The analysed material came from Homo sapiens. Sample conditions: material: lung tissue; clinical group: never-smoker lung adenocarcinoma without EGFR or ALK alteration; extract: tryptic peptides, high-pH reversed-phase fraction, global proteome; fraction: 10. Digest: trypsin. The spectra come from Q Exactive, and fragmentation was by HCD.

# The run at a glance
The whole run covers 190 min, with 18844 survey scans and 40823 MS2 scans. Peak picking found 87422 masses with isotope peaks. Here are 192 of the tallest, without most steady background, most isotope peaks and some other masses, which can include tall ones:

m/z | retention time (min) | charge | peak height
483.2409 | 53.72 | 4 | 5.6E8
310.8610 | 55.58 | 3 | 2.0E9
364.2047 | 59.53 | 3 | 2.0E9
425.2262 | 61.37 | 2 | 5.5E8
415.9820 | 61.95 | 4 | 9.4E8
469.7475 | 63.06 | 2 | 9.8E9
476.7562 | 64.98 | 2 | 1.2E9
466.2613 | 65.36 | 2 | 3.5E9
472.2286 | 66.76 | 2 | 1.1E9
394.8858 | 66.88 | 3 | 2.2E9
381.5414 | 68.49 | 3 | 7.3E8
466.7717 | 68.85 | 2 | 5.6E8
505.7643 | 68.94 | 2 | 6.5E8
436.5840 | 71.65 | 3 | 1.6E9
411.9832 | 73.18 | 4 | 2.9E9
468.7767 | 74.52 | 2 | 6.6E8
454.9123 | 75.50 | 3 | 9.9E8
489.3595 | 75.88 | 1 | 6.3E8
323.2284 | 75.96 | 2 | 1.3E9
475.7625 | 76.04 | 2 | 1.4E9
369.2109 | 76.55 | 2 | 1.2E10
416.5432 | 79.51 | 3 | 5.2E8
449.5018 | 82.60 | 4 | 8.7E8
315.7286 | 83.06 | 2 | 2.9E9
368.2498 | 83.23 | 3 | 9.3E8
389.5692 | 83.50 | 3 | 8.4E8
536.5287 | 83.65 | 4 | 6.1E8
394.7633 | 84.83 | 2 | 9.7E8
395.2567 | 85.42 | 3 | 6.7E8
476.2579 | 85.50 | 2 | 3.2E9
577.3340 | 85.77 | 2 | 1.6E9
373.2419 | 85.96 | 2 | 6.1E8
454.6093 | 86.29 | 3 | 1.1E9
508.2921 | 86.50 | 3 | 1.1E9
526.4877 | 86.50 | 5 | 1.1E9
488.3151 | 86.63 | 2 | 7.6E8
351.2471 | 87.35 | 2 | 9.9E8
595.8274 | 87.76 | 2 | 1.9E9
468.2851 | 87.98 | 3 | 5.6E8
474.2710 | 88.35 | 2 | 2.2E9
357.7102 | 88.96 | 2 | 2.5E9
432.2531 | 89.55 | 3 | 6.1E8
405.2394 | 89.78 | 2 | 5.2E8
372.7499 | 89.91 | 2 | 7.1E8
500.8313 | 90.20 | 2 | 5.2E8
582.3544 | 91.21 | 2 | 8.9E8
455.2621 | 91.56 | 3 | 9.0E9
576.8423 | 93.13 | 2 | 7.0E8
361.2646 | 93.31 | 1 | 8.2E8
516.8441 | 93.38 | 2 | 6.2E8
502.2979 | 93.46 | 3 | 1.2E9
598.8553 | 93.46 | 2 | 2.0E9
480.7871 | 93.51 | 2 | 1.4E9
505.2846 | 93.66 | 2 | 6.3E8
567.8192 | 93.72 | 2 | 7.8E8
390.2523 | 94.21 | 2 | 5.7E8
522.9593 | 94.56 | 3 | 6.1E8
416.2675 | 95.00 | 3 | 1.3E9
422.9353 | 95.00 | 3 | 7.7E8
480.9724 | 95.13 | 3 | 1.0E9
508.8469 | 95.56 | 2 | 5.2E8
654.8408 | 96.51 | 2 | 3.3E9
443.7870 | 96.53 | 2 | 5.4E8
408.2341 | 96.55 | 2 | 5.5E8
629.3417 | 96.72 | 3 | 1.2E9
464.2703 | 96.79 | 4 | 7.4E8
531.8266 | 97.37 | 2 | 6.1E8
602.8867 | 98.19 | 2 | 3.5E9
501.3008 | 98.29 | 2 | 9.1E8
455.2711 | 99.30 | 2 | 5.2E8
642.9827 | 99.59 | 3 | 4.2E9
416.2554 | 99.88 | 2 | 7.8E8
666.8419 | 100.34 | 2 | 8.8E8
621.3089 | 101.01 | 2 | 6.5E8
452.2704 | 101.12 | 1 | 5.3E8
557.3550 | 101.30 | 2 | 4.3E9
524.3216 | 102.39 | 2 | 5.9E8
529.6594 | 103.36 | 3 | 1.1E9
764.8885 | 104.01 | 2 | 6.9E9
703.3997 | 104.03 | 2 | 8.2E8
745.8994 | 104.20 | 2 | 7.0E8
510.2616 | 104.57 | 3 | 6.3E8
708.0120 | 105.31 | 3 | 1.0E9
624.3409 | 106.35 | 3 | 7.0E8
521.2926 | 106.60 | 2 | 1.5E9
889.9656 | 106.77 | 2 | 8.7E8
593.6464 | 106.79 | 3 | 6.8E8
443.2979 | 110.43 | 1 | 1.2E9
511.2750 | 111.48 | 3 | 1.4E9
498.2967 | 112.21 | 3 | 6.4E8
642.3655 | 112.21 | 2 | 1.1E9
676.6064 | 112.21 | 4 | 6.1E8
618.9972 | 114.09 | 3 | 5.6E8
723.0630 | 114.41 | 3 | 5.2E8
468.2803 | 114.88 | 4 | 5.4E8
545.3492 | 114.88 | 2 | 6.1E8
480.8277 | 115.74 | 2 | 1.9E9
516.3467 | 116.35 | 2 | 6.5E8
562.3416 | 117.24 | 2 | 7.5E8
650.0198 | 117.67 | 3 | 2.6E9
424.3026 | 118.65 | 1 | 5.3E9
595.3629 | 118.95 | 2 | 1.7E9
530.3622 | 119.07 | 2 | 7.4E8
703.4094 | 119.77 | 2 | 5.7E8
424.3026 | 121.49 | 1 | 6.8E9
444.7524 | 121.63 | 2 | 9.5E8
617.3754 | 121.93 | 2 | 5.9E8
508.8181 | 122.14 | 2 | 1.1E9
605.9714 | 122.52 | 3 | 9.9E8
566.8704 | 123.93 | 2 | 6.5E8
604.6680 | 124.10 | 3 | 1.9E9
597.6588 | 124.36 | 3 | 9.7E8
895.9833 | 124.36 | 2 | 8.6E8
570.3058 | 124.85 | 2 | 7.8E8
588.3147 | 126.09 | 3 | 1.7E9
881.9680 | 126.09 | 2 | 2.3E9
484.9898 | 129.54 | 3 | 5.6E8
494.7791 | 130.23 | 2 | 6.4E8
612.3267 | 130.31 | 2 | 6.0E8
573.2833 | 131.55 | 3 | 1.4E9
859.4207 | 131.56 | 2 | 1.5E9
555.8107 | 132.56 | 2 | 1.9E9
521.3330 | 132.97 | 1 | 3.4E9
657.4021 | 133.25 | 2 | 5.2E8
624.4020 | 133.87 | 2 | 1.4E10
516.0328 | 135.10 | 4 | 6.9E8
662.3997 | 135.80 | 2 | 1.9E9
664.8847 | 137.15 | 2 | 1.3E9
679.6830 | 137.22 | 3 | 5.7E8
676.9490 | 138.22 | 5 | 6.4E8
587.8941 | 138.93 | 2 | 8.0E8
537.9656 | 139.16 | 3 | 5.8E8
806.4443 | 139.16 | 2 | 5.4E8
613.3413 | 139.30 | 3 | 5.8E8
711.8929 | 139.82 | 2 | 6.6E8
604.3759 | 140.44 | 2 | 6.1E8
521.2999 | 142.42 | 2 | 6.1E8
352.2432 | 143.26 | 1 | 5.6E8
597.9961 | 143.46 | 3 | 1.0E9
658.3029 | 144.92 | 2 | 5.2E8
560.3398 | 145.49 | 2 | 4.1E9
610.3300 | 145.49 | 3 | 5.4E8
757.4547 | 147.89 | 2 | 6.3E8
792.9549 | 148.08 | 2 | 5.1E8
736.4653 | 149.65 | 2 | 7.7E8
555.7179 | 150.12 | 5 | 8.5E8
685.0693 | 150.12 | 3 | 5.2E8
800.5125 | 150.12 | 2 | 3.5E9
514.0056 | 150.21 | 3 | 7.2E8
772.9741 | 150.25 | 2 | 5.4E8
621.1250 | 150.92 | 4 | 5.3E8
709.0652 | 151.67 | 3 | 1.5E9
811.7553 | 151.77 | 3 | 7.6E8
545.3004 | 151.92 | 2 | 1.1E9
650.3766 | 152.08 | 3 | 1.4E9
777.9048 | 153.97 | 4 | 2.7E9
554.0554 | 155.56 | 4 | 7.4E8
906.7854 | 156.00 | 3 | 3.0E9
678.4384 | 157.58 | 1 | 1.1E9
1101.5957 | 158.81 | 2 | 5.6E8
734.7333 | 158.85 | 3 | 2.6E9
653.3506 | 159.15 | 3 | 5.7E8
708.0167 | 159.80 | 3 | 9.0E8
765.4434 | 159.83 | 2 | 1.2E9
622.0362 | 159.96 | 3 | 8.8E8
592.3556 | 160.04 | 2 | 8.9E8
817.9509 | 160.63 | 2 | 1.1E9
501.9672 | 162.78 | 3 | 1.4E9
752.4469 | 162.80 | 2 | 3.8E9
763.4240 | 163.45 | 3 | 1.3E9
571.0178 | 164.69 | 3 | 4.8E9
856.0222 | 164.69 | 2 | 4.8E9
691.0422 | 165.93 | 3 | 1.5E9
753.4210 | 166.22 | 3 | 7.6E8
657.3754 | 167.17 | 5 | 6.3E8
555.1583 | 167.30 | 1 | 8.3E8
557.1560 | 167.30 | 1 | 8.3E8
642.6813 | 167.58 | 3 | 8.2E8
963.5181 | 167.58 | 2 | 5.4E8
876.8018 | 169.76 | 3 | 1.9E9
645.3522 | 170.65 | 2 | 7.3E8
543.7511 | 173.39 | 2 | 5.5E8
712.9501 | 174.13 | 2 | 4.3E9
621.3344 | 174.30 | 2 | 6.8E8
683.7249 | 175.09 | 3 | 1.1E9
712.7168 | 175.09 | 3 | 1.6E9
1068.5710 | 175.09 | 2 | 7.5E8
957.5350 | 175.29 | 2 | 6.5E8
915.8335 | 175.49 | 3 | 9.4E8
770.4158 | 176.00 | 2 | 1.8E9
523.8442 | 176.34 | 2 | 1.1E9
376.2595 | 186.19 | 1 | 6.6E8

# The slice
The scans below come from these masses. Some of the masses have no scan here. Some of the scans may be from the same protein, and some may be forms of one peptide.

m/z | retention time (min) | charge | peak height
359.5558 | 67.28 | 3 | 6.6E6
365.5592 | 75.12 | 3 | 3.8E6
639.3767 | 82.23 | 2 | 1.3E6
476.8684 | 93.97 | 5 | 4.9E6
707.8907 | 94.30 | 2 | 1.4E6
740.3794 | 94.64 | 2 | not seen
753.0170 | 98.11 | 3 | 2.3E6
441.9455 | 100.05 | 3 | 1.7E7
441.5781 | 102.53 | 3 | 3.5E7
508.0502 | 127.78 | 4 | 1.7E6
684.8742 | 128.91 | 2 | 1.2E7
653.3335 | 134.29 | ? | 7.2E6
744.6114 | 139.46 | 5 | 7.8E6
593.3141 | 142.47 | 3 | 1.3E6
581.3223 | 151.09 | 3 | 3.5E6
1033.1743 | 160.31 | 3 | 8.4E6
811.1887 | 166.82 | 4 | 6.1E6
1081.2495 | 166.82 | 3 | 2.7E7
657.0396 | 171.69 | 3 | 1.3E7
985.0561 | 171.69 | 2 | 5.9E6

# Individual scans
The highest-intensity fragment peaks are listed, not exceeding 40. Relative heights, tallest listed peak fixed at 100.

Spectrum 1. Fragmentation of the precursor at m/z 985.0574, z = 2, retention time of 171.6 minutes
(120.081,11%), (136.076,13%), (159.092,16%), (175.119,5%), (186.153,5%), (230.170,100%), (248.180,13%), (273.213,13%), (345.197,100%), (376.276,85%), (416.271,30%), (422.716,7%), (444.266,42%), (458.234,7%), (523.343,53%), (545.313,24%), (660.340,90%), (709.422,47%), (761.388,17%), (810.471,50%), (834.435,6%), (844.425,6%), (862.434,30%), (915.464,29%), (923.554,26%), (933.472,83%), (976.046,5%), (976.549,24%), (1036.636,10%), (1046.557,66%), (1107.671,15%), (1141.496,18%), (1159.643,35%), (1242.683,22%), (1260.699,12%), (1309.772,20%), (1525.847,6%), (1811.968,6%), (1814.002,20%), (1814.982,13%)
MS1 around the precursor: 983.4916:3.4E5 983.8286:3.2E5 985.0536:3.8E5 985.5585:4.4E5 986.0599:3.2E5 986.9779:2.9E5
Annotated peaks: {"376.28": "y1", "523.34": "y2", "709.42": "y3", "810.47": "y4", "923.55": "y5", "1036.64": "y6", "1107.67": "y7", "1309.77": "y9", "1525.85": "y11", "345.20": "b1", "444.27": "b2", "545.31": "b3", "660.34": "b4", "761.39": "b5", "862.43": "b6", "933.47": "b7", "1046.56": "b8", "1159.64": "b9", "1260.70": "b10", "844.43": "b6-H2O", "915.46": "b7-H2O", "1242.68": "b10-H2O", "416.27": "a2", "834.44": "a6", "976.05": "prec-H2O++", "976.55": "prec-NH3++", "120.08": "immonium F", "159.09": "immonium W", "230.17": "cleaved tag"}
Interpretation: [+229.1629]-DVTDTTALITWFK[+229.1629], 99%

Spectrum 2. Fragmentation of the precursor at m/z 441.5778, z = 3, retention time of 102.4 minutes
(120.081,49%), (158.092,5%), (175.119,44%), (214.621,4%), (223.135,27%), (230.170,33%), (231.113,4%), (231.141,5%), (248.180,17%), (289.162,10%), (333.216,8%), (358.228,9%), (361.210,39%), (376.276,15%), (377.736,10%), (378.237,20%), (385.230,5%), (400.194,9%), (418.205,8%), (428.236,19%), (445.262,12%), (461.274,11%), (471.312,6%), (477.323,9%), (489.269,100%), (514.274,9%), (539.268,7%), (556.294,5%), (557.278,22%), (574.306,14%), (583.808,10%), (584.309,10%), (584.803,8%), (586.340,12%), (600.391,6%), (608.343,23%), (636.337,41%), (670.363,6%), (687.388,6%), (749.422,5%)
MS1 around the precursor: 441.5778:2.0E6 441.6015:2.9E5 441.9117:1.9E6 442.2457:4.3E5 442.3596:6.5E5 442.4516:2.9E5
Annotated peaks: {"175.12": "y1", "445.26": "y4", "223.14": "y4++", "574.31": "y5", "687.39": "y6", "361.21": "b1", "489.27": "b2", "636.34": "b3", "749.42": "b4", "158.09": "y1-NH3", "428.24": "y4-NH3", "214.62": "y4-NH3++", "556.29": "y5-H2O", "557.28": "y5-NH3", "670.36": "y6-NH3", "333.22": "a1", "461.27": "a2", "608.34": "a3", "400.19": "internal-EGGR", "120.08": "immonium F", "230.17": "cleaved tag"}
Interpretation: [+229.1629]-MQFIEGGRR, 99%

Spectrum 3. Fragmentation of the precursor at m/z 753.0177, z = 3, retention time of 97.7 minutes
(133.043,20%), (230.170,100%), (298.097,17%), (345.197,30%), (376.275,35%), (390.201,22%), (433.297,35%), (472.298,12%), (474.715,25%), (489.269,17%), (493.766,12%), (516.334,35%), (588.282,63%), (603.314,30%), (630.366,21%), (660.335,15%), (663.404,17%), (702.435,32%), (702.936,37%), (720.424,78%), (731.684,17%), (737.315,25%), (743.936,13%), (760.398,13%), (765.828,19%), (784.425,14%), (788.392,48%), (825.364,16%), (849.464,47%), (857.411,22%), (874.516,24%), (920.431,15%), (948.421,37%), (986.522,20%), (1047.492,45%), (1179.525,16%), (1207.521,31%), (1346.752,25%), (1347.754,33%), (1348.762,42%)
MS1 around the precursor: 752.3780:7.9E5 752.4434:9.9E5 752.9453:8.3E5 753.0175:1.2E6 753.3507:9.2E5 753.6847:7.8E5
Annotated peaks: {"376.28": "y1", "433.30": "y2", "784.43": "y5", "390.20": "b1", "489.27": "b2", "603.31": "b3", "660.34": "b4", "788.39": "b5", "948.42": "b6", "1047.49": "b7", "1207.52": "b8", "737.32": "b10++", "765.83": "b11++", "516.33": "y3-CH4SO", "663.40": "y4-CH4SO", "720.42": "y5-CH4SO", "849.46": "y6-CH4SO", "986.52": "y7-CH4SO", "760.40": "a5", "920.43": "a6", "1179.53": "a8", "731.68": "prec-CH4SO+++", "133.04": "immonium C(cam)", "230.17": "cleaved tag"}
Interpretation: [+229.1629]-C[+57.0215]VNGQC[+57.0215]VC[+57.0215]HEGFM[+15.9949]GK[+229.1629], 99%

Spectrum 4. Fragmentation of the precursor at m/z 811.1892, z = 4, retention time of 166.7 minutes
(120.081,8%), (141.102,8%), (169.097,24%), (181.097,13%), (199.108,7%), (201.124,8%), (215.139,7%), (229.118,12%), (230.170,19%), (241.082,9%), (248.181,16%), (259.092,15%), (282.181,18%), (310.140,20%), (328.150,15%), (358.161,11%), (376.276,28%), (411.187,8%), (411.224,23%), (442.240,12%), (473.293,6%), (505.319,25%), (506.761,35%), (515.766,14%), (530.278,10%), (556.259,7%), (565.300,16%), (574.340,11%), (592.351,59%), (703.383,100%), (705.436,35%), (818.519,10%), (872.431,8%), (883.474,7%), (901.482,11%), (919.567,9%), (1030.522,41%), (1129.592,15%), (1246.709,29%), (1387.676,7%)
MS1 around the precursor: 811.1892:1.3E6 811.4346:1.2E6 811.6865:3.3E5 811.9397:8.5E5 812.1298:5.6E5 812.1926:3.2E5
Annotated peaks: {"376.28": "y1", "505.32": "y2", "592.35": "y3", "705.44": "y4", "818.52": "y5", "919.57": "y6", "1246.71": "y9", "473.29": "b3", "574.34": "b4", "703.38": "b5", "901.48": "b7", "1030.52": "b8", "1129.59": "b9", "1387.68": "b11", "883.47": "b7-H2O", "141.10": "internal-PA-CO", "169.10": "internal-PA", "181.10": "internal-PT-H2O", "199.11": "internal-PT", "201.12": "internal-LS", "215.14": "internal-TL", "229.12": "internal-EV", "241.08": "internal-EE-H2O", "259.09": "internal-EE", "282.18": "internal-PAL", "310.14": "internal-TEP-H2O", "328.15": "internal-TEP", "358.16": "internal-EVE", "411.22": "internal-PALE", "556.26": "internal-PTEVE", "230.17": "cleaved tag"}
Interpretation: [+229.1629]-AATTEPTEVEEVVPALEPTETLLSEK[+229.1629], 99%

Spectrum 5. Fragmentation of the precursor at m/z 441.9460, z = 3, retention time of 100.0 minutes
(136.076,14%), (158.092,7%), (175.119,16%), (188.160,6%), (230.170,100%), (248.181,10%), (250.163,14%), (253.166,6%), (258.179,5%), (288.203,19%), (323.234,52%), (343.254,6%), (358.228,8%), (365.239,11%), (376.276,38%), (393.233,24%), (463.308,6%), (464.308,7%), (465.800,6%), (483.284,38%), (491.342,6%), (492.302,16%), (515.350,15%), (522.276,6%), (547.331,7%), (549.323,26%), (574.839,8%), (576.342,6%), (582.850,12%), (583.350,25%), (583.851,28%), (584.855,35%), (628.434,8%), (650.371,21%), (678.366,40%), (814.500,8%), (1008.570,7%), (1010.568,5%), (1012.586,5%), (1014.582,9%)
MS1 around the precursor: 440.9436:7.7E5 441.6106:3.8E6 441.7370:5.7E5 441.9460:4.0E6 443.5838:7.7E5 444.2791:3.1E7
Annotated peaks: {"376.28": "y1", "323.23": "y3++", "465.80": "y6++", "393.23": "b1", "492.30": "b2", "549.32": "b3", "678.37": "b4", "515.35": "y2-NH3", "258.18": "y2-NH3++", "628.43": "y3-NH3", "814.50": "y5-NH3", "365.24": "a1", "464.31": "a2", "650.37": "a4", "136.08": "immonium Y", "230.17": "cleaved tag"}
Interpretation: [+229.1629]-YVGELRK[+229.1629] at M+1, 98%

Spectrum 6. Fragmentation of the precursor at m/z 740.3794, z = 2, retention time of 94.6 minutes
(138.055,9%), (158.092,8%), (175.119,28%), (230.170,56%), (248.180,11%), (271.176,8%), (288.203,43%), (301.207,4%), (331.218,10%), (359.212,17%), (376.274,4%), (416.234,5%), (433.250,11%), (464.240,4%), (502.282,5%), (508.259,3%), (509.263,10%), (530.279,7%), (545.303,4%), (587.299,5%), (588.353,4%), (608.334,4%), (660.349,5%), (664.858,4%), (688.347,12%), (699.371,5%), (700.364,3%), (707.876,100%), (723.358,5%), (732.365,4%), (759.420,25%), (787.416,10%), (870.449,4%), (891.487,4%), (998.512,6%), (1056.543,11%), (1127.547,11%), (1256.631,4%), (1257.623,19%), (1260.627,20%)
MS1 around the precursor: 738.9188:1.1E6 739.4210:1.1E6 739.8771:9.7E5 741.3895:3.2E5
Annotated peaks: nothing assigned
Interpretation: none found

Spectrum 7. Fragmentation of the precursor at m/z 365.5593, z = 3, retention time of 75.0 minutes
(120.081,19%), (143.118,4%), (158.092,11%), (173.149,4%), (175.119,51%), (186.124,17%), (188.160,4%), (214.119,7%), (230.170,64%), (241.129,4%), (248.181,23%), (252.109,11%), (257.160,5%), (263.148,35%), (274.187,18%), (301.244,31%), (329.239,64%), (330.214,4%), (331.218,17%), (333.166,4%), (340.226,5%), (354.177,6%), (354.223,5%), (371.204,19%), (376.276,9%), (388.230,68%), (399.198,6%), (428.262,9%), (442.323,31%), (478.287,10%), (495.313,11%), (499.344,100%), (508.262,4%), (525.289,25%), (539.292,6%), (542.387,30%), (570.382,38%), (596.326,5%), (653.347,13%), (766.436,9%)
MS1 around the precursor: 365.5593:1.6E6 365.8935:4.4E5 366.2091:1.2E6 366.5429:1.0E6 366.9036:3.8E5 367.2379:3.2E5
Annotated peaks: {"175.12": "y1", "274.19": "y2", "388.23": "y3", "525.29": "y4", "263.15": "y4++", "596.33": "y5", "653.35": "y6", "766.44": "y7", "329.24": "b1", "442.32": "b2", "499.34": "b3", "570.38": "b4", "354.22": "b5++", "158.09": "y1-NH3", "257.16": "y2-NH3", "371.20": "y3-NH3", "508.26": "y4-NH3", "301.24": "a1", "542.39": "a4", "186.12": "internal-NV-CO", "214.12": "internal-NV", "252.11": "internal-HN", "230.17": "cleaved tag"}
Interpretation: [+229.1629]-VLGAHNVR, 99%

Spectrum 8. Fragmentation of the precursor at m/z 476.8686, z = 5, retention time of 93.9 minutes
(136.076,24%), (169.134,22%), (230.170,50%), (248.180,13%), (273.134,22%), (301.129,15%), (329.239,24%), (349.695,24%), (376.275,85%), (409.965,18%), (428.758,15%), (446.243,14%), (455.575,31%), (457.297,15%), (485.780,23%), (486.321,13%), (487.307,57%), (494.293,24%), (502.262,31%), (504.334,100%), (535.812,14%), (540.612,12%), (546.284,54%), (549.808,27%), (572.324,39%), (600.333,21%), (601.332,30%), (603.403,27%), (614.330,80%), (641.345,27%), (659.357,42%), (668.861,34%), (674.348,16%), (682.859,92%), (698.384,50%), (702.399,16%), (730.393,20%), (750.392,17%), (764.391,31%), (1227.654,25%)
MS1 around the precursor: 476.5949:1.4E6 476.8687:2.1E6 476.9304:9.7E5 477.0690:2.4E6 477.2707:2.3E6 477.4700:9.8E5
Annotated peaks: {"376.28": "y1", "504.33": "y2", "603.40": "y3", "428.76": "b5++", "485.78": "b6++", "549.81": "b7++", "1227.65": "b8", "614.33": "b8++", "682.86": "b9++", "455.58": "b9+++", "764.39": "b10++", "486.32": "y2-H2O", "487.31": "y2-NH3", "674.35": "b9-NH3++", "273.13": "internal-HY-CO", "301.13": "internal-HY", "136.08": "immonium Y", "230.17": "cleaved tag"}
Interpretation: [+229.1629]-RVLEENQEHYHIVQK[+229.1629], 99%

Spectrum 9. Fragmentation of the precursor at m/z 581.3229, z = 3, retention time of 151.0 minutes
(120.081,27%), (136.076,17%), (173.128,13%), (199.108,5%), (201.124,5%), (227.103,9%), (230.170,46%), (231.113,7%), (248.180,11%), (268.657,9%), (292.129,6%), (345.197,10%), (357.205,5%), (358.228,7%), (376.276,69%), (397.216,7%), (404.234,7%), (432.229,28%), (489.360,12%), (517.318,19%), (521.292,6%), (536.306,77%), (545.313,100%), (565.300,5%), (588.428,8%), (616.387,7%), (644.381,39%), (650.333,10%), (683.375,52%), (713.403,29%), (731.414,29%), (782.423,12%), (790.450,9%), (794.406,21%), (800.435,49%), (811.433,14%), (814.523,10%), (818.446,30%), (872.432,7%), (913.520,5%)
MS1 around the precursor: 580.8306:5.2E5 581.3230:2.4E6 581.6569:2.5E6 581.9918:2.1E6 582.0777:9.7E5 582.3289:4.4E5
Annotated peaks: {"376.28": "y1", "536.31": "y2", "268.66": "y2++", "683.38": "y3", "811.43": "y4", "345.20": "b1", "432.23": "b2", "545.31": "b3", "644.38": "b4", "731.41": "b5", "818.45": "b6", "794.41": "y4-NH3", "713.40": "b5-H2O", "800.44": "b6-H2O", "913.52": "b7-H2O", "404.23": "a2", "517.32": "a3", "616.39": "a4", "790.45": "a6", "173.13": "internal-SL-CO", "201.12": "internal-SL", "120.08": "immonium F", "230.17": "cleaved tag"}
Interpretation: [+229.1629]-DSLVSSLQFC[+57.0215]K[+229.1629], 99%

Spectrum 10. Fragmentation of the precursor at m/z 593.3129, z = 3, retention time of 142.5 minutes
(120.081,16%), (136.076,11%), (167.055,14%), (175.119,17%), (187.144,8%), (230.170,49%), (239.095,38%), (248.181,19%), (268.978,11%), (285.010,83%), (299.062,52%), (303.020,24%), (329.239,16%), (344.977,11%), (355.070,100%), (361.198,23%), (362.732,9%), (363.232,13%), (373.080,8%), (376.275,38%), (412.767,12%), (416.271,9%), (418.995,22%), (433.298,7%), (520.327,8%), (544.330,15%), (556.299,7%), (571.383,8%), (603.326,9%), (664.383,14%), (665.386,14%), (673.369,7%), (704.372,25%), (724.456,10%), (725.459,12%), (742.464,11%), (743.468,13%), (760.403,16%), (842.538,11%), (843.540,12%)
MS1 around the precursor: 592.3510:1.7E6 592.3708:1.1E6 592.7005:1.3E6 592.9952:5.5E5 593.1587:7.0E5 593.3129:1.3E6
Annotated peaks: {"175.12": "y1", "361.20": "y2", "603.33": "y4", "704.37": "y5", "329.24": "b1", "416.27": "b2", "544.33": "b3", "760.40": "b5", "230.17": "cleaved tag"}
Interpretation: [+229.1629]-VSQTDNSITLEWR, 99%

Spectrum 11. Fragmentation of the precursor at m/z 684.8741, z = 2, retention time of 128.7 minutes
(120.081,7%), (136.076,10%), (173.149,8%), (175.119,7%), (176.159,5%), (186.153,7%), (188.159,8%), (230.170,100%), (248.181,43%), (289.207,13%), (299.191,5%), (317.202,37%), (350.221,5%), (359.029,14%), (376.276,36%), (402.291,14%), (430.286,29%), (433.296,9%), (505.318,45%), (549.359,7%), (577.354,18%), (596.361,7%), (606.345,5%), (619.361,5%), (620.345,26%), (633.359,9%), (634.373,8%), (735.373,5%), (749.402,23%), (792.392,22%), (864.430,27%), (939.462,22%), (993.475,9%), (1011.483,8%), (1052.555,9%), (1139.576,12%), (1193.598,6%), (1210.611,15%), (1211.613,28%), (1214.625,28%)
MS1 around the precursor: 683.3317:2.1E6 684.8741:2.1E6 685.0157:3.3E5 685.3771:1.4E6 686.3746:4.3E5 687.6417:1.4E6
Annotated peaks: {"376.28": "y1", "505.32": "y2", "620.35": "y3", "735.37": "y4", "792.39": "y5", "939.46": "y6", "1052.56": "y7", "317.20": "b1", "430.29": "b2", "577.35": "b3", "634.37": "b4", "749.40": "b5", "864.43": "b6", "993.48": "b7", "289.21": "a1", "402.29": "a2", "549.36": "a3", "120.08": "immonium F", "230.17": "cleaved tag"}
Interpretation: [+229.1629]-SLFGDDEK[+229.1629], 99%

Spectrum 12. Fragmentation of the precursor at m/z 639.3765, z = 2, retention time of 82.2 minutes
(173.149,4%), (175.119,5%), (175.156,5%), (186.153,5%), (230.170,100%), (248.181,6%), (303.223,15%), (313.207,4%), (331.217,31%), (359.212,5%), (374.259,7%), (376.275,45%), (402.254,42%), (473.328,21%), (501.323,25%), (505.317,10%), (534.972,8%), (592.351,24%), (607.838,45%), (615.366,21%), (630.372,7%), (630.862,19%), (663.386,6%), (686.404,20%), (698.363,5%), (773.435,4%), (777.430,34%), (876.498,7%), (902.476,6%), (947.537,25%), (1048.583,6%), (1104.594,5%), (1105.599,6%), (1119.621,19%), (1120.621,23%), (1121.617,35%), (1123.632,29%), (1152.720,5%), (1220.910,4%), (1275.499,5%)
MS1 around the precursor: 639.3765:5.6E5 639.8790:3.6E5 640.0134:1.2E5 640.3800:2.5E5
Annotated peaks: {"376.28": "y1", "505.32": "y2", "592.35": "y3", "663.39": "y4", "777.43": "y5", "876.50": "y6", "947.54": "y7", "331.22": "b1", "402.25": "b2", "501.32": "b3", "615.37": "b4", "686.40": "b5", "773.44": "b6", "902.48": "b7", "303.22": "a1", "374.26": "a2", "473.33": "a3", "630.37": "prec-H2O++", "630.86": "prec-NH3++", "230.17": "cleaved tag"}
Interpretation: [+229.1629]-TAVNASEK[+229.1629], 99%

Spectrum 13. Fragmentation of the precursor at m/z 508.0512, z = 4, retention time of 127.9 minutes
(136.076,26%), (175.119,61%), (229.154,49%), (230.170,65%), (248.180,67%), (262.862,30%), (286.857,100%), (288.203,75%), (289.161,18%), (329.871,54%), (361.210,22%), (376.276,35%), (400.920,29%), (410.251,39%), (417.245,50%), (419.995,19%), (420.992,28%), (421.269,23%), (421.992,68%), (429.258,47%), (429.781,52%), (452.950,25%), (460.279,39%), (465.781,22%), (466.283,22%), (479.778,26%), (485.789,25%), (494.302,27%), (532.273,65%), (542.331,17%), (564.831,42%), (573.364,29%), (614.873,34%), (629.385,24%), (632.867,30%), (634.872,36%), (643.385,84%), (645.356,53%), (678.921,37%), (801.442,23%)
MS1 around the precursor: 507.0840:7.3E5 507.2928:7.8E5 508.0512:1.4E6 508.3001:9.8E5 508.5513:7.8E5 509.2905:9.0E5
Annotated peaks: {"175.12": "y1", "288.20": "y2", "417.25": "y3", "532.27": "y4", "645.36": "y5", "801.44": "y7", "429.78": "b3++", "286.86": "b3+++", "494.30": "b4++", "329.87": "b4+++", "614.87": "b6++", "410.25": "b6+++", "643.39": "b7++", "429.26": "b7+++", "421.27": "b3-NH3++", "485.79": "b4-NH3++", "542.33": "b5-NH3++", "634.87": "b7-NH3++", "230.17": "cleaved tag"}
Interpretation: [+229.1629]-RK[+229.1629]DEIQGVIDEIR, 99%

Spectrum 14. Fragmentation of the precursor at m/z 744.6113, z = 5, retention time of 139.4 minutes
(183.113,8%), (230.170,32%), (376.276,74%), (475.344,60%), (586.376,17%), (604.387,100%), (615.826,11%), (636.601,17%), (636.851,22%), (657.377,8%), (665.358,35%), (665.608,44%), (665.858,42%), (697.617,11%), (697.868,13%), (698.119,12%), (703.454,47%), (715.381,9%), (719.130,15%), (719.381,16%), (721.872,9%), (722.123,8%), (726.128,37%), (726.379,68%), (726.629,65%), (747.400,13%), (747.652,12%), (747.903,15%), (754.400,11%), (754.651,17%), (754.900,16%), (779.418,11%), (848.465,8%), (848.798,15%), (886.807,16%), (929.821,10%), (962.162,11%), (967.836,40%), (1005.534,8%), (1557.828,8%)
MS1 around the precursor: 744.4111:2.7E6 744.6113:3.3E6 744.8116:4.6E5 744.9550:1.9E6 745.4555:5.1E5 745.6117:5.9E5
Annotated peaks: {"376.28": "y1", "475.34": "y2", "604.39": "y3", "703.45": "y4", "615.83": "b9++", "665.36": "b10++", "1557.83": "b12", "779.42": "b12++", "848.47": "b18+++", "886.81": "b19+++", "929.82": "b20+++", "967.84": "b21+++", "1005.53": "b22+++", "586.38": "y3-H2O", "230.17": "cleaved tag", "665.86": "b10++ iso1", "848.80": "b18+++ iso1"}
Interpretation: [+229.1629]-DRVALSNMNVIDRK[+229.1629]PYPDDENLVEVK[+229.1629] at M+2, 85%

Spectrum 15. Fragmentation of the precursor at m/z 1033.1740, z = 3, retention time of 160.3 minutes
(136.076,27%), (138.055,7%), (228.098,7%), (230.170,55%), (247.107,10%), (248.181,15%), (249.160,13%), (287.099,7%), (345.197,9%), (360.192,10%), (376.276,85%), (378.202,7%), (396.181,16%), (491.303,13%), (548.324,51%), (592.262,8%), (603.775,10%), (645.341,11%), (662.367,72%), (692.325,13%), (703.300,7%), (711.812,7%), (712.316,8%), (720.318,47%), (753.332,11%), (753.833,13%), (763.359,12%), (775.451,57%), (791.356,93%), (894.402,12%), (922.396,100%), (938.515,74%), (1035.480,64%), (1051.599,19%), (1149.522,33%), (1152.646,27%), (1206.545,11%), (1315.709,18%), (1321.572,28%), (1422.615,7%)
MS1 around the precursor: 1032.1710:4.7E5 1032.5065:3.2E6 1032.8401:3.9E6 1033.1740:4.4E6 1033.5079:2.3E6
Annotated peaks: {"376.28": "y1", "491.30": "y2", "548.32": "y3", "662.37": "y4", "775.45": "y5", "938.52": "y6", "1051.60": "y7", "1152.65": "y8", "1315.71": "y9", "345.20": "b1", "592.26": "b3", "720.32": "b4", "791.36": "b5", "922.40": "b6", "1035.48": "b7", "1149.52": "b8", "1206.55": "b9", "1321.57": "b10", "1422.62": "b11", "645.34": "y4-NH3", "692.33": "a4", "763.36": "a5", "894.40": "a6", "287.10": "internal-NGD", "360.19": "internal-LYT-H2O", "378.20": "internal-LYT", "136.08": "immonium Y", "230.17": "cleaved tag"}
Interpretation: [+229.1629]-DC[+57.0215]SQAMLNGDTTSGLYTIYLNGDK[+229.1629] at M+2, 99%

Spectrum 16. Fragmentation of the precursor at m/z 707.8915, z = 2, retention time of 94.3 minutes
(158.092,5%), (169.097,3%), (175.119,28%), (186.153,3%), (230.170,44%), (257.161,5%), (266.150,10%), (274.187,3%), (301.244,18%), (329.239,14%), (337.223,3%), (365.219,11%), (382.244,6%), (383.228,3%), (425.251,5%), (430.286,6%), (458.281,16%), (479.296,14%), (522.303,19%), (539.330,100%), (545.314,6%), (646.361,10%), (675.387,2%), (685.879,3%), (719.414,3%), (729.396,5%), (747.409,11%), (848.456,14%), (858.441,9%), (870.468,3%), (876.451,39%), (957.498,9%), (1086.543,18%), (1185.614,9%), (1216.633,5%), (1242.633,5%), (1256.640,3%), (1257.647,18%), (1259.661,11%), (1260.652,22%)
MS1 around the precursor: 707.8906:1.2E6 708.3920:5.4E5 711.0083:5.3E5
Annotated peaks: {"175.12": "y1", "274.19": "y2", "539.33": "y5", "870.47": "y8", "957.50": "y9", "1086.54": "y10", "329.24": "b1", "458.28": "b2", "545.31": "b3", "646.36": "b4", "747.41": "b5", "876.45": "b6", "158.09": "y1-NH3", "257.16": "y2-NH3", "425.25": "y4-NH3", "522.30": "y5-NH3", "729.40": "b5-H2O", "858.44": "b6-H2O", "301.24": "a1", "430.29": "a2", "719.41": "a5", "848.46": "a6", "169.10": "internal-PA", "266.15": "internal-PPA", "365.22": "internal-PPAV", "230.17": "cleaved tag"}
Interpretation: [+229.1629]-VESTTEPPAVR, 99%

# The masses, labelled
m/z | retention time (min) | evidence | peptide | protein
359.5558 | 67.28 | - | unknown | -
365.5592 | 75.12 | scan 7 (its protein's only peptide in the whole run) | [+229.1629]-VLGAHNVR | PRTN3 (rests on one peptide)
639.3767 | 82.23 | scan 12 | [+229.1629]-TAVNASEK[+229.1629] | NUP107
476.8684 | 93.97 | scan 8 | [+229.1629]-RVLEENQEHYHIVQK[+229.1629] | NUP107
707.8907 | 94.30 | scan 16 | [+229.1629]-VESTTEPPAVR | SEC24C
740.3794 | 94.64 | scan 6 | unknown | -
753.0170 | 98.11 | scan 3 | [+229.1629]-C[+57.0215]VNGQC[+57.0215]VC[+57.0215]HEGFM[+15.9949]GK[+229.1629] | TNC
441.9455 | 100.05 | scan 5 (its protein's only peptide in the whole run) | [+229.1629]-YVGELRK[+229.1629] at M+1 | XRCC4 (rests on one peptide)
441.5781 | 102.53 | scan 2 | [+229.1629]-MQFIEGGRR | SEC24C (or a close relative)
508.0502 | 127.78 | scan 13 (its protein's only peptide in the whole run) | [+229.1629]-RK[+229.1629]DEIQGVIDEIR | MSH3 (rests on one peptide)
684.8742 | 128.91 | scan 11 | [+229.1629]-SLFGDDEK[+229.1629] | CPSF2
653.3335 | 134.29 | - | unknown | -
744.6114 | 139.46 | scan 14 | [+229.1629]-DRVALSNMNVIDRK[+229.1629]PYPDDENLVEVK[+229.1629] at M+2 | NPEPPS (or a close relative)
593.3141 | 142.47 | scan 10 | [+229.1629]-VSQTDNSITLEWR | TNC
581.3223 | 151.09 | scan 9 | [+229.1629]-DSLVSSLQFC[+57.0215]K[+229.1629] | CPSF2
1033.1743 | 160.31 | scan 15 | [+229.1629]-DC[+57.0215]SQAMLNGDTTSGLYTIYLNGDK[+229.1629] at M+2 | TNC
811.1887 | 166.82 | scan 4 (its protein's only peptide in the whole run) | [+229.1629]-AATTEPTEVEEVVPALEPTETLLSEK[+229.1629] | BCL2L13 (rests on one peptide)
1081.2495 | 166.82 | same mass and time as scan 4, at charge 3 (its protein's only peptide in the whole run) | [+229.1629]-AATTEPTEVEEVVPALEPTETLLSEK[+229.1629] | BCL2L13 (rests on one peptide)
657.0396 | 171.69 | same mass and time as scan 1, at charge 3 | [+229.1629]-DVTDTTALITWFK[+229.1629] | TNC
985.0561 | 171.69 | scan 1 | [+229.1629]-DVTDTTALITWFK[+229.1629] | TNC

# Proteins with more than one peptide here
- Scans 1, 3, 10 and 15: 4 peptides of Tenascin (TNC, P24821). These scans cover residues 542-556, 813-825, 902-914 and 1983-2006 of its 2201 residues.
- Scans 2 and 16: 2 peptides of Protein transport protein Sec24C (SEC24C, P53992). These scans cover residues 436-444 and 959-969 of its 1094 residues. 1 of the peptides could also come from a close relative.
- Scans 8 and 12: 2 peptides of Nuclear pore complex protein Nup107 (NUP107, P57740). These scans cover residues 243-250 and 503-517 of its 925 residues.
- Scans 9 and 11: 2 peptides of Cleavage and polyadenylation specificity factor subunit 2 (CPSF2, Q9P2I0). These scans cover residues 612-622 and 681-688 of its 782 residues.